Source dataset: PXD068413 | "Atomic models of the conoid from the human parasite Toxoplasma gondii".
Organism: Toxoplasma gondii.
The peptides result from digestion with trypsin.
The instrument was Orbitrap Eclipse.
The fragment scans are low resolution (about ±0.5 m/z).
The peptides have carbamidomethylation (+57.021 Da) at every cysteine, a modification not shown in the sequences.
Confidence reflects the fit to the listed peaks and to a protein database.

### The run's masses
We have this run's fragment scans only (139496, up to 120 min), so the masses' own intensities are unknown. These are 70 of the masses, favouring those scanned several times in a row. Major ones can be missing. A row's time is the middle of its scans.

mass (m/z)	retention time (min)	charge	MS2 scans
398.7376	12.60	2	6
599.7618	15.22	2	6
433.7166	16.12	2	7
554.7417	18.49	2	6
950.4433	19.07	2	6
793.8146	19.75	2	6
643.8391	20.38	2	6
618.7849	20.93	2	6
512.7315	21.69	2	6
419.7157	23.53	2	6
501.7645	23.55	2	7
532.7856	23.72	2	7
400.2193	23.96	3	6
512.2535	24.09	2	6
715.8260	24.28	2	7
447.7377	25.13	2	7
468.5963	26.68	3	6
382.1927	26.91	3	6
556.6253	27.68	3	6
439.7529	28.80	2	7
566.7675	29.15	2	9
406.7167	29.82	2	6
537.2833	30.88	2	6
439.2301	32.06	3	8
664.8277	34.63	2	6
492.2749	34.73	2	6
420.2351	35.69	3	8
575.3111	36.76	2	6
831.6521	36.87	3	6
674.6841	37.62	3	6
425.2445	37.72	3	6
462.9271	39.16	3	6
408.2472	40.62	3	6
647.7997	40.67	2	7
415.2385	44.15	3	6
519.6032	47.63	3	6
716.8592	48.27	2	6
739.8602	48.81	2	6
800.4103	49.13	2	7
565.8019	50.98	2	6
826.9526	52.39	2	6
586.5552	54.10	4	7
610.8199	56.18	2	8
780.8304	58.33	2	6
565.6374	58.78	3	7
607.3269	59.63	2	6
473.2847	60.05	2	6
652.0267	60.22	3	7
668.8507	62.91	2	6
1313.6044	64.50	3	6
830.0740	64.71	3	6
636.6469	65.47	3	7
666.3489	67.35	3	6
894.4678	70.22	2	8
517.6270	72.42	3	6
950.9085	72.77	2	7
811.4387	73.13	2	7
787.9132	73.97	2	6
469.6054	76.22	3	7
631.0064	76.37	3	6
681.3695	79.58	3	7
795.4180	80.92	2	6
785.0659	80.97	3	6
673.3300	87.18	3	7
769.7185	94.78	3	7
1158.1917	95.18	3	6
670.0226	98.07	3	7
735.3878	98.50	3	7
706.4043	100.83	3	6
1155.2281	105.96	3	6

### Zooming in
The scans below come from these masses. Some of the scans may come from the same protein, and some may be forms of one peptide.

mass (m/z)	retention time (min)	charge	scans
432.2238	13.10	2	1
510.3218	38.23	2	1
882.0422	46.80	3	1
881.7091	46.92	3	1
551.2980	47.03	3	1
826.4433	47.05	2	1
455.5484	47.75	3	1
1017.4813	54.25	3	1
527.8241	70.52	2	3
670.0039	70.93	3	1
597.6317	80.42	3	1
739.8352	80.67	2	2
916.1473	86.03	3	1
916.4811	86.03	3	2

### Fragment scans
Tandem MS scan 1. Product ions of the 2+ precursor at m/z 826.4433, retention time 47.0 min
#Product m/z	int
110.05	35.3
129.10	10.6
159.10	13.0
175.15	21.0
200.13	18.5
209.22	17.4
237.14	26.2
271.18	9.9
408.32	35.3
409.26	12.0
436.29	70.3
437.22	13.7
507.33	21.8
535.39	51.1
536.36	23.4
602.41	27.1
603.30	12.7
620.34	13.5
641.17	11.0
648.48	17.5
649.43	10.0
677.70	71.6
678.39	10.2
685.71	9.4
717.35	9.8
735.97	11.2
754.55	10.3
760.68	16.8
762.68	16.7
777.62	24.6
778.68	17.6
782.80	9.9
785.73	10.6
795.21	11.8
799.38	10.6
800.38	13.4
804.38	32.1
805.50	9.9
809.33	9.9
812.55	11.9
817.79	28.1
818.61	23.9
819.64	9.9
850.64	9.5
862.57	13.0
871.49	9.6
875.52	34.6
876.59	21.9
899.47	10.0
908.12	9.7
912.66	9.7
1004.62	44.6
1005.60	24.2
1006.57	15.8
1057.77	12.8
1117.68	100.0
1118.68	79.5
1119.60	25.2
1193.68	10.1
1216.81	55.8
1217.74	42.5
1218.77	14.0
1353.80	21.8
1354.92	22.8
Fragment annotation: 175.15 -> y(1) +R, 602.41 -> y(5), 717.35 -> y(6) +D, 804.38 -> y(7) +S, 875.52 -> y(8) +A, 1004.62 -> y(9) +E, 1117.68 -> y(10) +L, 1216.81 -> y(11) +V, 1353.80 -> y(12) +H, 677.70 -> y(12)²⁺, 762.68 -> y(14)²⁺ +AV, 129.10 -> b(2) +AG, 200.13 -> b(3) +A, 436.29 -> b(5) +VH, 535.39 -> b(6) +V, 648.48 -> b(7) +L, 777.62 -> b(8) +E, 408.32 -> a(5), 507.33 -> a(6), 271.18 -> a(4) or y(2)-NH3, 817.79 -> p-H2O²⁺, 110.05 -> immonium H, 437.22 -> b(5) M+1, 536.36 -> b(6) M+1, 603.30 -> y(5) M+1, 805.50 -> y(7) M+1, 876.59 -> y(8) M+1, 1005.60 -> y(9) M+1, 1118.68 -> y(10) M+1, 1217.74 -> y(11) M+1, 1354.92 -> y(12) M+1
Ranked matches:
* AGAVHVLEASDTVNIR 0.99
Protein: Myosin F (TGME49_278870, A0A125YRU2)

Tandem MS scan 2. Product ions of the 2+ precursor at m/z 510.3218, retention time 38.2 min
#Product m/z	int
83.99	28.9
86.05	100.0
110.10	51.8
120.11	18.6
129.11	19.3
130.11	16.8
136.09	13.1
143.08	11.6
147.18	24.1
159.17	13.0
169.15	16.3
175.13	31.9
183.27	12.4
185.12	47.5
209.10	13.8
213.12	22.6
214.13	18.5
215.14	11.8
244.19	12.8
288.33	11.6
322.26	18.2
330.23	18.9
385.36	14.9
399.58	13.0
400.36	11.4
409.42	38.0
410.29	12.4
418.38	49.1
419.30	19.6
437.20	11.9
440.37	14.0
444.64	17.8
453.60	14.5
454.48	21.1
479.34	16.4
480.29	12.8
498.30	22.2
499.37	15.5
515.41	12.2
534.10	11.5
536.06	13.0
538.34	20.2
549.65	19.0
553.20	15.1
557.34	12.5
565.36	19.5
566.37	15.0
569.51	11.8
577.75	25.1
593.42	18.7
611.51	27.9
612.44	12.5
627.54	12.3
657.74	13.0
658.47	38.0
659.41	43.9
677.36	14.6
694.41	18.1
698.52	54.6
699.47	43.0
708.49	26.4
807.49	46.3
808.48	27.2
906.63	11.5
Fragment annotation: 175.13 -> y(1) +R, 288.33 -> y(2) +L, 385.36 -> y(3) +P, 498.30 -> y(4) +L, 611.51 -> y(5) +L, 698.52 -> y(6) +S, 418.38 -> y(7)²⁺ +H, 906.63 -> y(8) +A, 185.12 -> b(2) +IA, 322.26 -> b(3) +H, 409.42 -> y(7)-H2O²⁺ or b(4), 110.10 -> immonium H, 612.44 -> y(5) M+1
Ranked matches:
* IAHSLLPLR 0.99
Protein: Myosin F (TGME49_278870, A0A125YRU2)

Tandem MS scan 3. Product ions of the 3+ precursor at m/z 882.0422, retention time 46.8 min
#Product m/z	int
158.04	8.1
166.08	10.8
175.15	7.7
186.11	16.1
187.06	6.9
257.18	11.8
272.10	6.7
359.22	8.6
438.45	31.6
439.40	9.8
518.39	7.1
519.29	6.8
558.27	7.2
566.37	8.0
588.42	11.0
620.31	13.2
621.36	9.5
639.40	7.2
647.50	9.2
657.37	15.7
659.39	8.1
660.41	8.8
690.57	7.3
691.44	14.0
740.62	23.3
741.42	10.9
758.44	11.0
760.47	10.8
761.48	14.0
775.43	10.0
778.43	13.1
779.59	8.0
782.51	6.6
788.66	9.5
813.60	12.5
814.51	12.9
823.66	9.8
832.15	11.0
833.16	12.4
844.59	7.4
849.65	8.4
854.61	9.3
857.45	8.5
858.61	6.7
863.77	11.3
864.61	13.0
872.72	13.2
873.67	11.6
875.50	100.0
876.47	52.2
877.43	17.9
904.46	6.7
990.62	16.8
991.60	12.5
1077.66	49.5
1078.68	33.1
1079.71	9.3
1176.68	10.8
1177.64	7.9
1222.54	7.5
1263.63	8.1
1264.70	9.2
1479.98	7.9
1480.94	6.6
Fragment annotation: 175.15 -> y(1) +R, 272.10 -> y(2) +P, 359.22 -> y(3) +S, 620.31 -> y(5) +TC, 691.44 -> y(6) +A, 778.43 -> y(7) +S, 875.50 -> y(8) +P, 438.45 -> y(8)²⁺, 990.62 -> y(9) +D, 1077.66 -> y(10) +S, 1176.68 -> y(11) +V, 1263.63 -> y(12) +S, 186.11 -> b(2) +NA, 257.18 -> b(3) +A, 558.27 -> b(6) +EGD, 657.37 -> b(7) +V, 758.44 -> b(8) +T, 1222.54 -> b(12), 647.50 -> b(13)²⁺ +A, 760.47 -> y(7)-H2O, 761.48 -> y(7)-NH3, 857.45 -> y(8)-H2O, 639.40 -> b(7)-H2O, 904.46 -> b(9)-NH3, 779.59 -> y(7) M+1, 876.47 -> y(8) M+1, 991.60 -> y(9) M+1, 1078.68 -> y(10) M+1
Ranked matches:
* NAAEGDVTYGDEASSVSDPSATCSPR at M+1 0.99
Protein: ER membrane protein complex subunit 6 (TGME49_239690, A0A125YRY8)

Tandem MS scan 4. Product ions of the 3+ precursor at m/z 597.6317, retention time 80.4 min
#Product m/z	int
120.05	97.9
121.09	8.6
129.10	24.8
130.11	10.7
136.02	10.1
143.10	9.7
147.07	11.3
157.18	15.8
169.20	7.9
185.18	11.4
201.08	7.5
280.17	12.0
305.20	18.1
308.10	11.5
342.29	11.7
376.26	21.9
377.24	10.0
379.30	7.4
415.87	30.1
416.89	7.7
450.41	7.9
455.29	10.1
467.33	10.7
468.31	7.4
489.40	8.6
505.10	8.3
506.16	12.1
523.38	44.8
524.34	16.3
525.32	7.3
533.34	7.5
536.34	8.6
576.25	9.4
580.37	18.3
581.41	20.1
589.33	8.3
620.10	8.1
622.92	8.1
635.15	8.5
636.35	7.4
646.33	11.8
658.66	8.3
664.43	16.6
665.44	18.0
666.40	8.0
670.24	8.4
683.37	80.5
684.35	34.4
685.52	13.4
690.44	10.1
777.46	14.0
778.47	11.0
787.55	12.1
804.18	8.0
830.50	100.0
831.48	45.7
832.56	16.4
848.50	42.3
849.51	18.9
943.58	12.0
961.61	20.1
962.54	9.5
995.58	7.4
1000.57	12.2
Fragment annotation: 147.07 -> y(1) +K, 305.20 -> y(3) +GT, 376.26 -> y(4) +A, 523.38 -> y(5) +F, 683.37 -> y(6) +C, 342.29 -> y(6)²⁺, 830.50 -> y(7) +F, 943.58 -> y(8) +L, 1000.57 -> y(9) +G, 804.18 -> y(14)²⁺, 185.18 -> b(2) +AL, 690.44 -> b(6), 848.50 -> b(8) +TG, 961.61 -> b(9) +L, 635.15 -> b(11)²⁺ +FC, 157.18 -> a(2) or b(3)²⁺, 415.87 -> y(7)²⁺ or b(8)-H2O²⁺, 120.05 -> immonium F, 524.34 -> y(5) M+1, 684.35 -> y(6) M+1, 831.48 -> y(7) M+1, 849.51 -> b(8) M+1, 962.54 -> b(9) M+1
Ranked matches:
* ALKFDDTGLFCFAGTK 0.99
Protein: Myosin F (TGME49_278870, A0A125YRU2)

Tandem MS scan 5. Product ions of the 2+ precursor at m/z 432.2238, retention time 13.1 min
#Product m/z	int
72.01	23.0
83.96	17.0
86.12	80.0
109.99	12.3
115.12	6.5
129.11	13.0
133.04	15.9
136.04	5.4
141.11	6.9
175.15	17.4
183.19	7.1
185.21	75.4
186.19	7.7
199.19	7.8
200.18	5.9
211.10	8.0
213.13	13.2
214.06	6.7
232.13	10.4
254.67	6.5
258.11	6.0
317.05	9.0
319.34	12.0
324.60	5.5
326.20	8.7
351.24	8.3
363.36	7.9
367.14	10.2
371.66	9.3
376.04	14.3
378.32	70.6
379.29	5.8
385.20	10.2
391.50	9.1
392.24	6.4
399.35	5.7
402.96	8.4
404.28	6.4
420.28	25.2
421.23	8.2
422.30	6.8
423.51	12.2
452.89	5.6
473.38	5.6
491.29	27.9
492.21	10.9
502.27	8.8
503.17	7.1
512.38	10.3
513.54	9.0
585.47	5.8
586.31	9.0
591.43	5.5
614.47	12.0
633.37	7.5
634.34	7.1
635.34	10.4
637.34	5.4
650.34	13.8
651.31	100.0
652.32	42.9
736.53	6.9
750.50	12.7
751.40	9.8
Fragment annotation: 175.15 -> y(1) +R, 232.13 -> y(2) +G, 319.34 -> y(3) +S, 420.28 -> y(4) +T, 491.29 -> y(5) +A, 651.31 -> y(6) +C, 326.20 -> y(6)²⁺, 750.50 -> y(7) +V, 213.13 -> b(2) +LV, 633.37 -> y(6)-H2O, 185.21 -> a(2), 423.51 -> p-H2O²⁺, 72.01 -> immonium V, 421.23 -> y(4) M+1, 492.21 -> y(5) M+1, 652.32 -> y(6) M+1
Ranked matches:
* LVCATSGR 0.99
Protein: Myosin F (TGME49_278870, A0A125YRU2)

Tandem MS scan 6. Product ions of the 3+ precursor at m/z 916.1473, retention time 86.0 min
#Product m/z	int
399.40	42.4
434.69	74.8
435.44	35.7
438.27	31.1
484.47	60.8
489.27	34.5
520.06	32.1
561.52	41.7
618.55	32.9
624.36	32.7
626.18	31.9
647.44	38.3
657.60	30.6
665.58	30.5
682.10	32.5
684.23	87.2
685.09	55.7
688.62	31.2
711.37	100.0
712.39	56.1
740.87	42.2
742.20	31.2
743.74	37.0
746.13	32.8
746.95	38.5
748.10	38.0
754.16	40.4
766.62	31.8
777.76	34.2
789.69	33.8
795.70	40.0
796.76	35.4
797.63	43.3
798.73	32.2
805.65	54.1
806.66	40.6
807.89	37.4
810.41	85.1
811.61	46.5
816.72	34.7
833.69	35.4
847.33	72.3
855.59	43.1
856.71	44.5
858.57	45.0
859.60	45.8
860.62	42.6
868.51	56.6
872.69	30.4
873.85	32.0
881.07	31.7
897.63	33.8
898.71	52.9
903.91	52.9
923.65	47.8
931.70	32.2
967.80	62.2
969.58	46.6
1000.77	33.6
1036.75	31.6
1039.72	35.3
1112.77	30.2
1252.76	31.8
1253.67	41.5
Fragment annotation: 438.27 -> y(4), 624.36 -> y(6) +AD, 711.37 -> y(7) +S, 810.41 -> y(8) +V, 923.65 -> y(9) +L, 1036.75 -> y(10) +L, 1252.76 -> y(12) +DT, 797.63 -> b(7), 868.51 -> b(8) +A, 520.06 -> b(10)²⁺ +VA, 1253.67 -> b(12) +TN, 805.65 -> b(15)²⁺ +LQD, 684.23 -> b(13)²⁺ or b(6), 712.39 -> y(7) M+1, 811.61 -> y(8) M+1
Ranked matches:
* HHQAPILAVATNLQDTLLVSADSM[+15.9949]GK 0.99
Protein: Myosin F (TGME49_278870, A0A125YRU2)

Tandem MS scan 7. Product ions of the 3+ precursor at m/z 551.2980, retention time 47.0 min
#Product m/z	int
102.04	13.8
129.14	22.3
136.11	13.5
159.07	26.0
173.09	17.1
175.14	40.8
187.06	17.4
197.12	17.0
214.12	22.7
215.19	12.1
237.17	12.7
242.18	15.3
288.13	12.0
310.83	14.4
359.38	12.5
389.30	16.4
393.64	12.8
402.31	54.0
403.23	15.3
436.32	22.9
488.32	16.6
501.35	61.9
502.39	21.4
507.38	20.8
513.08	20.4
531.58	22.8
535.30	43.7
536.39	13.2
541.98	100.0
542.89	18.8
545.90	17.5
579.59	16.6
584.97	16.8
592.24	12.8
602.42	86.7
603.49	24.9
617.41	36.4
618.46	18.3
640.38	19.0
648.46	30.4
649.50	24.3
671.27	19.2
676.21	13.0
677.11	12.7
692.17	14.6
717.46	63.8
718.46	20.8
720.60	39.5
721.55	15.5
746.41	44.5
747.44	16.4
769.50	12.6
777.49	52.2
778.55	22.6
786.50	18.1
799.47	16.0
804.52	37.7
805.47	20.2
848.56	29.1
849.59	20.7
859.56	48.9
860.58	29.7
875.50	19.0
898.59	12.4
Same neutral mass as scan 1, at another charge and at about the same time. Recurring here: that scan's b(6), b(7), b(8), y(1), y(5), y(6), y(7) and y(8).
Fragment annotation: 175.14 -> y(1) +R, 288.13 -> y(2) +I, 402.31 -> y(3) +N, 501.35 -> y(4) +V, 602.42 -> y(5) +T, 717.46 -> y(6) +D, 359.38 -> y(6)²⁺, 804.52 -> y(7) +S, 875.50 -> y(8) +A, 129.14 -> b(2) +AG, 436.32 -> b(5) +AVH, 535.30 -> b(6) +V, 648.46 -> b(7) +L, 777.49 -> b(8) +E, 389.30 -> b(8)²⁺, 848.56 -> b(9) +A, 786.50 -> y(7)-H2O, 507.38 -> a(6), 403.23 -> y(3) M+1, 502.39 -> y(4) M+1, 536.39 -> b(6) M+1, 603.49 -> y(5) M+1, 718.46 -> y(6) M+1, 778.55 -> b(8) M+1, 805.47 -> y(7) M+1
Ranked matches:
* AGAVHVLEASDTVNIR 0.99
Protein: Myosin F (TGME49_278870, A0A125YRU2)

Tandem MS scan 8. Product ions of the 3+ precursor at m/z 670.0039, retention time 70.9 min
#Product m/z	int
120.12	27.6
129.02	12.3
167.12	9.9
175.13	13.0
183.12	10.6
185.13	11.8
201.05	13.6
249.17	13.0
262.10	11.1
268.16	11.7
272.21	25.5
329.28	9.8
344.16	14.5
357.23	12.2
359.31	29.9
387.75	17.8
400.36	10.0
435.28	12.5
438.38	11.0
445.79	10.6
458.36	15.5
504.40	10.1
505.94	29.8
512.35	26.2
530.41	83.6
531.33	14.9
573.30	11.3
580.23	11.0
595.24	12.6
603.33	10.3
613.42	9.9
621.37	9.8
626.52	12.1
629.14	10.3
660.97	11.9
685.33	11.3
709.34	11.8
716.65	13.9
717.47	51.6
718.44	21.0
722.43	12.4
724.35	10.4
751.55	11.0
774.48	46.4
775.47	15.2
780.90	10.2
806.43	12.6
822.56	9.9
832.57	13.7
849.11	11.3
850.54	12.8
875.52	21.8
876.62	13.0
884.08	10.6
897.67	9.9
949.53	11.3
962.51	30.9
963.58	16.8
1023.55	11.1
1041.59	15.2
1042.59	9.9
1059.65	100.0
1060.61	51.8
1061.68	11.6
Fragment annotation: 175.13 -> y(1) +R, 272.21 -> y(2) +P, 435.28 -> y(3) +Y, 717.47 -> y(6) +PGQ, 359.31 -> y(6)²⁺, 774.48 -> y(7) +G, 387.75 -> y(7)²⁺, 875.52 -> y(8) +T, 438.38 -> y(8)²⁺, 962.51 -> y(9) +S, 1059.65 -> y(10) +P, 530.41 -> y(10)²⁺, 329.28 -> b(4), 850.54 -> b(8), 949.53 -> b(9) +V, 603.33 -> y(5)-NH3, 120.12 -> immonium F, 718.44 -> y(6) M+1, 775.47 -> y(7) M+1, 876.62 -> y(8) M+1, 963.58 -> y(9) M+1, 1060.61 -> y(10) M+1
Ranked matches:
* GAVTCITFVPSTGPGQYPR 0.99
Protein: Myosin F (TGME49_278870, A0A125YRU2)

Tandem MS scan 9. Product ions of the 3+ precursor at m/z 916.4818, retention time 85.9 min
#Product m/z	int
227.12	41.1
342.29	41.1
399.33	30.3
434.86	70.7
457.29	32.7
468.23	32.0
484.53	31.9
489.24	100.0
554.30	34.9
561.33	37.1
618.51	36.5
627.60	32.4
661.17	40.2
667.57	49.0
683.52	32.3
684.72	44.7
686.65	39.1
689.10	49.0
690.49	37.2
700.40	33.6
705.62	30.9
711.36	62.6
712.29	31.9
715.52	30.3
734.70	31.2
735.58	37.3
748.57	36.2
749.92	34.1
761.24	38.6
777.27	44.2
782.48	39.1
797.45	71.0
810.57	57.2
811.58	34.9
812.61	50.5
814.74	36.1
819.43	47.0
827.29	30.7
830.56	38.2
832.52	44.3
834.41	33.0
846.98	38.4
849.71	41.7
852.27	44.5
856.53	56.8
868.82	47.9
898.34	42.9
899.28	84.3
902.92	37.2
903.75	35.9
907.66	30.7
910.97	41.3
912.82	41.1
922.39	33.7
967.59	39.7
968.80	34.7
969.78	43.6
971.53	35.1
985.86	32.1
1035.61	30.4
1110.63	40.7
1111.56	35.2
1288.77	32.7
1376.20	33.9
Fragment annotation: 711.36 -> y(7), 810.57 -> y(8) +V, 967.59 -> b(9), 484.53 -> b(9)²⁺, 912.82 -> b(17)²⁺, 712.29 -> y(7) M+1, 811.58 -> y(8) M+1
Ranked matches:
* HHQAPILAVATNLQDTLLVSADSM[+15.9949]GK at M+1 0.60
* anything else 0.40
Protein: Myosin F (TGME49_278870, A0A125YRU2), if the peptide is right

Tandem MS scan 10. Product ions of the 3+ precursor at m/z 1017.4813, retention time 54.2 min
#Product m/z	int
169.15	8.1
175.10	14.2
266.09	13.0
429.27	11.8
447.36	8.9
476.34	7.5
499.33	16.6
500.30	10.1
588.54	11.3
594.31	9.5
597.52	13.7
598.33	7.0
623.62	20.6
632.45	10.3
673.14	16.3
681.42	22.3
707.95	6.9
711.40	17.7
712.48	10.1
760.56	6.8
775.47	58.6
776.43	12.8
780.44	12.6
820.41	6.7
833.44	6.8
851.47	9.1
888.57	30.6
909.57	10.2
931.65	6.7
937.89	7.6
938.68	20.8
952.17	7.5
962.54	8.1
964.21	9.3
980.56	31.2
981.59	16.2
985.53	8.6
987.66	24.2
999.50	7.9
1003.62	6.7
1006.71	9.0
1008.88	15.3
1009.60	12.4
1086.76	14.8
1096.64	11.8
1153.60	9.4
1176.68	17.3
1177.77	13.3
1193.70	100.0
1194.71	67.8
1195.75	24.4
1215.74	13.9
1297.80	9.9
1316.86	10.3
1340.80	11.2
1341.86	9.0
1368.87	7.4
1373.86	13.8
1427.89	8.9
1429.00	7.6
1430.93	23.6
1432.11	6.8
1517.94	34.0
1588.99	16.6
Fragment annotation: 175.10 -> y(1) +R, 594.31 -> y(6), 681.42 -> y(7) +S, 780.44 -> y(8) +V, 851.47 -> y(9) +A, 1009.60 -> y(11) +AS, 1096.64 -> y(12) +S, 1193.70 -> y(13) +P, 597.52 -> y(13)²⁺, 1340.80 -> y(14) +F, 1427.89 -> y(15) +S, 937.89 -> y(20)²⁺, 987.66 -> y(21)²⁺ +V, 711.40 -> b(7), 909.57 -> b(9) +PT, 980.56 -> b(10) +A, 632.45 -> b(13)²⁺ +PVS, 833.44 -> y(9)-H2O, 962.54 -> b(10)-H2O, 712.48 -> b(7) M+1, 981.59 -> b(10) M+1, 1194.71 -> y(13) M+1, 1341.86 -> y(14) M+1, 1429.00 -> y(15) M+1
Ranked matches:
* ASADTHQPTAPVSVSSSSFPSASAVSSSSSAR 0.99
Protein: Enhancer of polycomb-like protein (TGME49_225000, S8EXA0)

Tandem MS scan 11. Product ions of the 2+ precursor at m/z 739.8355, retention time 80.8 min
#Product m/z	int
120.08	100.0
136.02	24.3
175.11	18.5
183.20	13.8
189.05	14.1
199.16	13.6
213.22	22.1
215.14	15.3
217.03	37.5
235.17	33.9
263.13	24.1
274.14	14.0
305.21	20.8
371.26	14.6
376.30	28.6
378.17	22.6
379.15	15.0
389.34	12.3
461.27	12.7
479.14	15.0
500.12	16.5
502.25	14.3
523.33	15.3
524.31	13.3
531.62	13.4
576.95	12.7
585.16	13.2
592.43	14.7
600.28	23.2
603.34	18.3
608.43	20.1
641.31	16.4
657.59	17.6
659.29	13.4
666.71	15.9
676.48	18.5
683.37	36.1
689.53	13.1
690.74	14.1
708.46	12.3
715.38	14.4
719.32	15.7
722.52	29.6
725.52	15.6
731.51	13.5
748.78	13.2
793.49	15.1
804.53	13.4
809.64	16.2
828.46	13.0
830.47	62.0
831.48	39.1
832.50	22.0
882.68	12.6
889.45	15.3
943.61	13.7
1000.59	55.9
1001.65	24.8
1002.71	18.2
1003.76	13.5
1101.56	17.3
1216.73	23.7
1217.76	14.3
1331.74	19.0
Against scan 4, this peptide measures about 312.22 Da lighter. Recurring here: that scan's y(3), y(4), y(5), y(6), y(7), y(8) and y(9). Moved by the same mass: scan 4's b(6) to 378.17 (b(3) here).
Fragment annotation: 305.21 -> y(3) +GTK, 376.30 -> y(4) +A, 523.33 -> y(5) +F, 683.37 -> y(6) +C, 830.47 -> y(7) +F, 943.61 -> y(8) +L, 1000.59 -> y(9) +G, 1101.56 -> y(10) +T, 1216.73 -> y(11) +D, 1331.74 -> y(12) +D, 263.13 -> b(2) +FD, 378.17 -> b(3) +D, 479.14 -> b(4) +T, 461.27 -> b(4)-H2O, 235.17 -> a(2), 831.48 -> y(7) M+1, 1001.65 -> y(9) M+1, 1217.76 -> y(11) M+1
Ranked matches:
* FDDTGLFCFAGTK 0.99
Protein: Myosin F (TGME49_278870, A0A125YRU2)

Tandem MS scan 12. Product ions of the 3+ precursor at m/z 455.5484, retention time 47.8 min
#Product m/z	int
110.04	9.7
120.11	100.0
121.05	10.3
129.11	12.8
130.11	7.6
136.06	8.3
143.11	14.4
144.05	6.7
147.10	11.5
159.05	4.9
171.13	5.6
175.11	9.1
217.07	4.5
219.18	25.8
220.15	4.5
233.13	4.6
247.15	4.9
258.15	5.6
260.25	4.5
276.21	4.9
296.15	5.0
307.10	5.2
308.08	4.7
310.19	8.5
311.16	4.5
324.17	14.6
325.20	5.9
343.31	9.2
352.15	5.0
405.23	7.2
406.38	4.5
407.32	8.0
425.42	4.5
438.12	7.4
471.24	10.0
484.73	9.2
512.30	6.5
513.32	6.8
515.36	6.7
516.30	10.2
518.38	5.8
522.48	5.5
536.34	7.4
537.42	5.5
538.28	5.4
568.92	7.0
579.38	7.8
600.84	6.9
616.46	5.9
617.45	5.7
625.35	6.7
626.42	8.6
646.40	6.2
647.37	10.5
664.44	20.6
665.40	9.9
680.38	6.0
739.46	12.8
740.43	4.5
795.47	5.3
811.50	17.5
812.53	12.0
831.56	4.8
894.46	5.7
Fragment annotation: 147.10 -> y(1) +K, 260.25 -> y(2) +L, 407.32 -> y(3) +M[+15.9949], 579.38 -> y(5) +GD, 680.38 -> y(6) +T, 795.47 -> y(7) +D, 894.46 -> y(8) +V, 516.30 -> y(9)²⁺ +H, 471.24 -> b(3) +FWH, 343.31 -> b(5)²⁺ +VD, 129.11 -> y(1)-H2O, 110.04 -> immonium H, 120.11 -> immonium F, 159.05 -> immonium W
Ranked matches:
* FWHVDTGDM[+15.9949]LK 0.99
Protein: Myosin F (TGME49_278870, A0A125YRU2)

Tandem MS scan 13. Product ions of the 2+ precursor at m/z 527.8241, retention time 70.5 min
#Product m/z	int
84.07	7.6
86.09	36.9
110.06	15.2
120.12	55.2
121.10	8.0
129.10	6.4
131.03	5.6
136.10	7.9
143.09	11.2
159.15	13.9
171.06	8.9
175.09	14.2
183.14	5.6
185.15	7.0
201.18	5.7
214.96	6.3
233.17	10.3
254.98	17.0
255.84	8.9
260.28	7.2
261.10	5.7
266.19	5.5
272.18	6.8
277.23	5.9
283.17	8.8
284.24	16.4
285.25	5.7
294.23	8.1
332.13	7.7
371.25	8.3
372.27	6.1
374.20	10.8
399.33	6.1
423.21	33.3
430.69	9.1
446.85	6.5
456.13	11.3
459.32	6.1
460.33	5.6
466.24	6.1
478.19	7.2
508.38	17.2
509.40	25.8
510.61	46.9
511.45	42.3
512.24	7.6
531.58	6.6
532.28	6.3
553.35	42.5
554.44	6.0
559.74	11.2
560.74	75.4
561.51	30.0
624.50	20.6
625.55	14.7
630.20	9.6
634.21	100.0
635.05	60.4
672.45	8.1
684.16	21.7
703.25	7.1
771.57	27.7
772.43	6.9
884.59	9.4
Fragment annotation: 175.09 -> y(1) +R, 456.13 -> y(4) +PAL, 553.35 -> y(5) +P, 277.23 -> y(5)²⁺, 624.50 -> y(6) +A, 771.57 -> y(7) +F, 884.59 -> y(8) +L, 171.06 -> b(2) +VA, 284.24 -> b(3) +L, 266.19 -> b(3)-H2O, 143.09 -> a(2), 86.09 -> immonium L/I, 120.12 -> immonium F, 554.44 -> y(5) M+1, 772.43 -> y(7) M+1
Ranked matches:
* VALFAPPALR 0.99
Protein: Enhancer of polycomb-like protein (TGME49_225000, S8EXA0)

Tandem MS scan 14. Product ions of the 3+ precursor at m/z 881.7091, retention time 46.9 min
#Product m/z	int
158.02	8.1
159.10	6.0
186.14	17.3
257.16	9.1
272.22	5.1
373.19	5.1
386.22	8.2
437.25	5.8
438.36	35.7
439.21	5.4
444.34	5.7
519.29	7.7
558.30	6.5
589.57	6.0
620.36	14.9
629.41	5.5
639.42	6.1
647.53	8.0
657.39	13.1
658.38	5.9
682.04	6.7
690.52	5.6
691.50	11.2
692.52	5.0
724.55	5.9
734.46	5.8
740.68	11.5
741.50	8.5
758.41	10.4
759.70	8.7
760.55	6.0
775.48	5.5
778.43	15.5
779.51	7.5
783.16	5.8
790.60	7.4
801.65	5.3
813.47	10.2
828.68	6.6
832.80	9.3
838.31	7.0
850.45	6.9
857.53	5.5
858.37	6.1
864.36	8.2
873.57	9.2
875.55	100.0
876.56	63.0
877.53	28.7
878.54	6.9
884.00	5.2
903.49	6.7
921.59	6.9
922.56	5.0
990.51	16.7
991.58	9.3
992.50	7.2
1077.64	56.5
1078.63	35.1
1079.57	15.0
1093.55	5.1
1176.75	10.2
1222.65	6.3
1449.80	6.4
Fragment annotation: 272.22 -> y(2) +PR, 519.29 -> y(4) +CS, 620.36 -> y(5) +T, 778.43 -> y(7) +SA, 875.55 -> y(8) +P, 438.36 -> y(8)²⁺, 990.51 -> y(9) +D, 1077.64 -> y(10) +S, 1176.75 -> y(11) +V, 186.14 -> b(2) +NA, 257.16 -> b(3) +A, 386.22 -> b(4) +E, 558.30 -> b(6) +GD, 657.39 -> b(7) +V, 758.41 -> b(8) +T, 921.59 -> b(9) +Y, 1093.55 -> b(11) +GD, 1222.65 -> b(12) +E, 647.53 -> b(13)²⁺ +A, 734.46 -> b(15)²⁺ +SS, 857.53 -> y(8)-H2O, 858.37 -> y(8)-NH3, 639.42 -> b(7)-H2O, 903.49 -> b(9)-H2O, 682.04 -> b(14)-H2O²⁺, 629.41 -> a(7), 158.02 -> a(2) or y(1)-NH3, 658.38 -> b(7) M+1, 779.51 -> y(7) M+1, 876.56 -> y(8) M+1, 922.56 -> b(9) M+1, 991.58 -> y(9) M+1, 1078.63 -> y(10) M+1
Ranked matches:
* NAAEGDVTYGDEASSVSDPSATCSPR 0.99
Protein: ER membrane protein complex subunit 6 (TGME49_239690, A0A125YRY8)

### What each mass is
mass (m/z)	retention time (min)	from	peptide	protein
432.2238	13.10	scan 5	LVCATSGR	Myosin F (A0A125YRU2)
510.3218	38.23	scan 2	IAHSLLPLR	Myosin F (A0A125YRU2)
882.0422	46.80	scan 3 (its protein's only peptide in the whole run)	NAAEGDVTYGDEASSVSDPSATCSPR at M+1	ER membrane protein complex subunit 6 (A0A125YRY8) (rests on one peptide)
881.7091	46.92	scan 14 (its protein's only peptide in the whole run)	NAAEGDVTYGDEASSVSDPSATCSPR	ER membrane protein complex subunit 6 (A0A125YRY8) (rests on one peptide)
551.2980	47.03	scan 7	AGAVHVLEASDTVNIR	Myosin F (A0A125YRU2)
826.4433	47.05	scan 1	AGAVHVLEASDTVNIR	Myosin F (A0A125YRU2)
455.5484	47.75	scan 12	FWHVDTGDM[+15.9949]LK	Myosin F (A0A125YRU2)
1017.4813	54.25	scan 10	ASADTHQPTAPVSVSSSSFPSASAVSSSSSAR	Enhancer of polycomb-like protein (S8EXA0)
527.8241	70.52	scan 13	VALFAPPALR	Enhancer of polycomb-like protein (S8EXA0)
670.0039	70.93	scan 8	GAVTCITFVPSTGPGQYPR	Myosin F (A0A125YRU2)
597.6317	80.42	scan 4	ALKFDDTGLFCFAGTK	Myosin F (A0A125YRU2)
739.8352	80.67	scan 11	FDDTGLFCFAGTK	Myosin F (A0A125YRU2)
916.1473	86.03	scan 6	HHQAPILAVATNLQDTLLVSADSM[+15.9949]GK	Myosin F (A0A125YRU2)
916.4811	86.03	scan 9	HHQAPILAVATNLQDTLLVSADSM[+15.9949]GK at M+1 (uncertain)	Myosin F (A0A125YRU2), if the peptide is right

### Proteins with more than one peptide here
- Scans 1, 2, 4, 5, 6, 7, 8, 11 and 12: 8 peptides of Myosin F (TGME49_278870, A0A125YRU2). These scans cover residues 1702-1712, 1744-1751, 1764-1795, 1805-1823, 1858-1866 and 1904-1929 of its 1953 residues. Scan 9 may belong here too.
- Scans 10 and 13: 2 peptides of Enhancer of polycomb-like protein (TGME49_225000, S8EXA0). These scans cover residues 227-236 and 530-561 of its 1474 residues.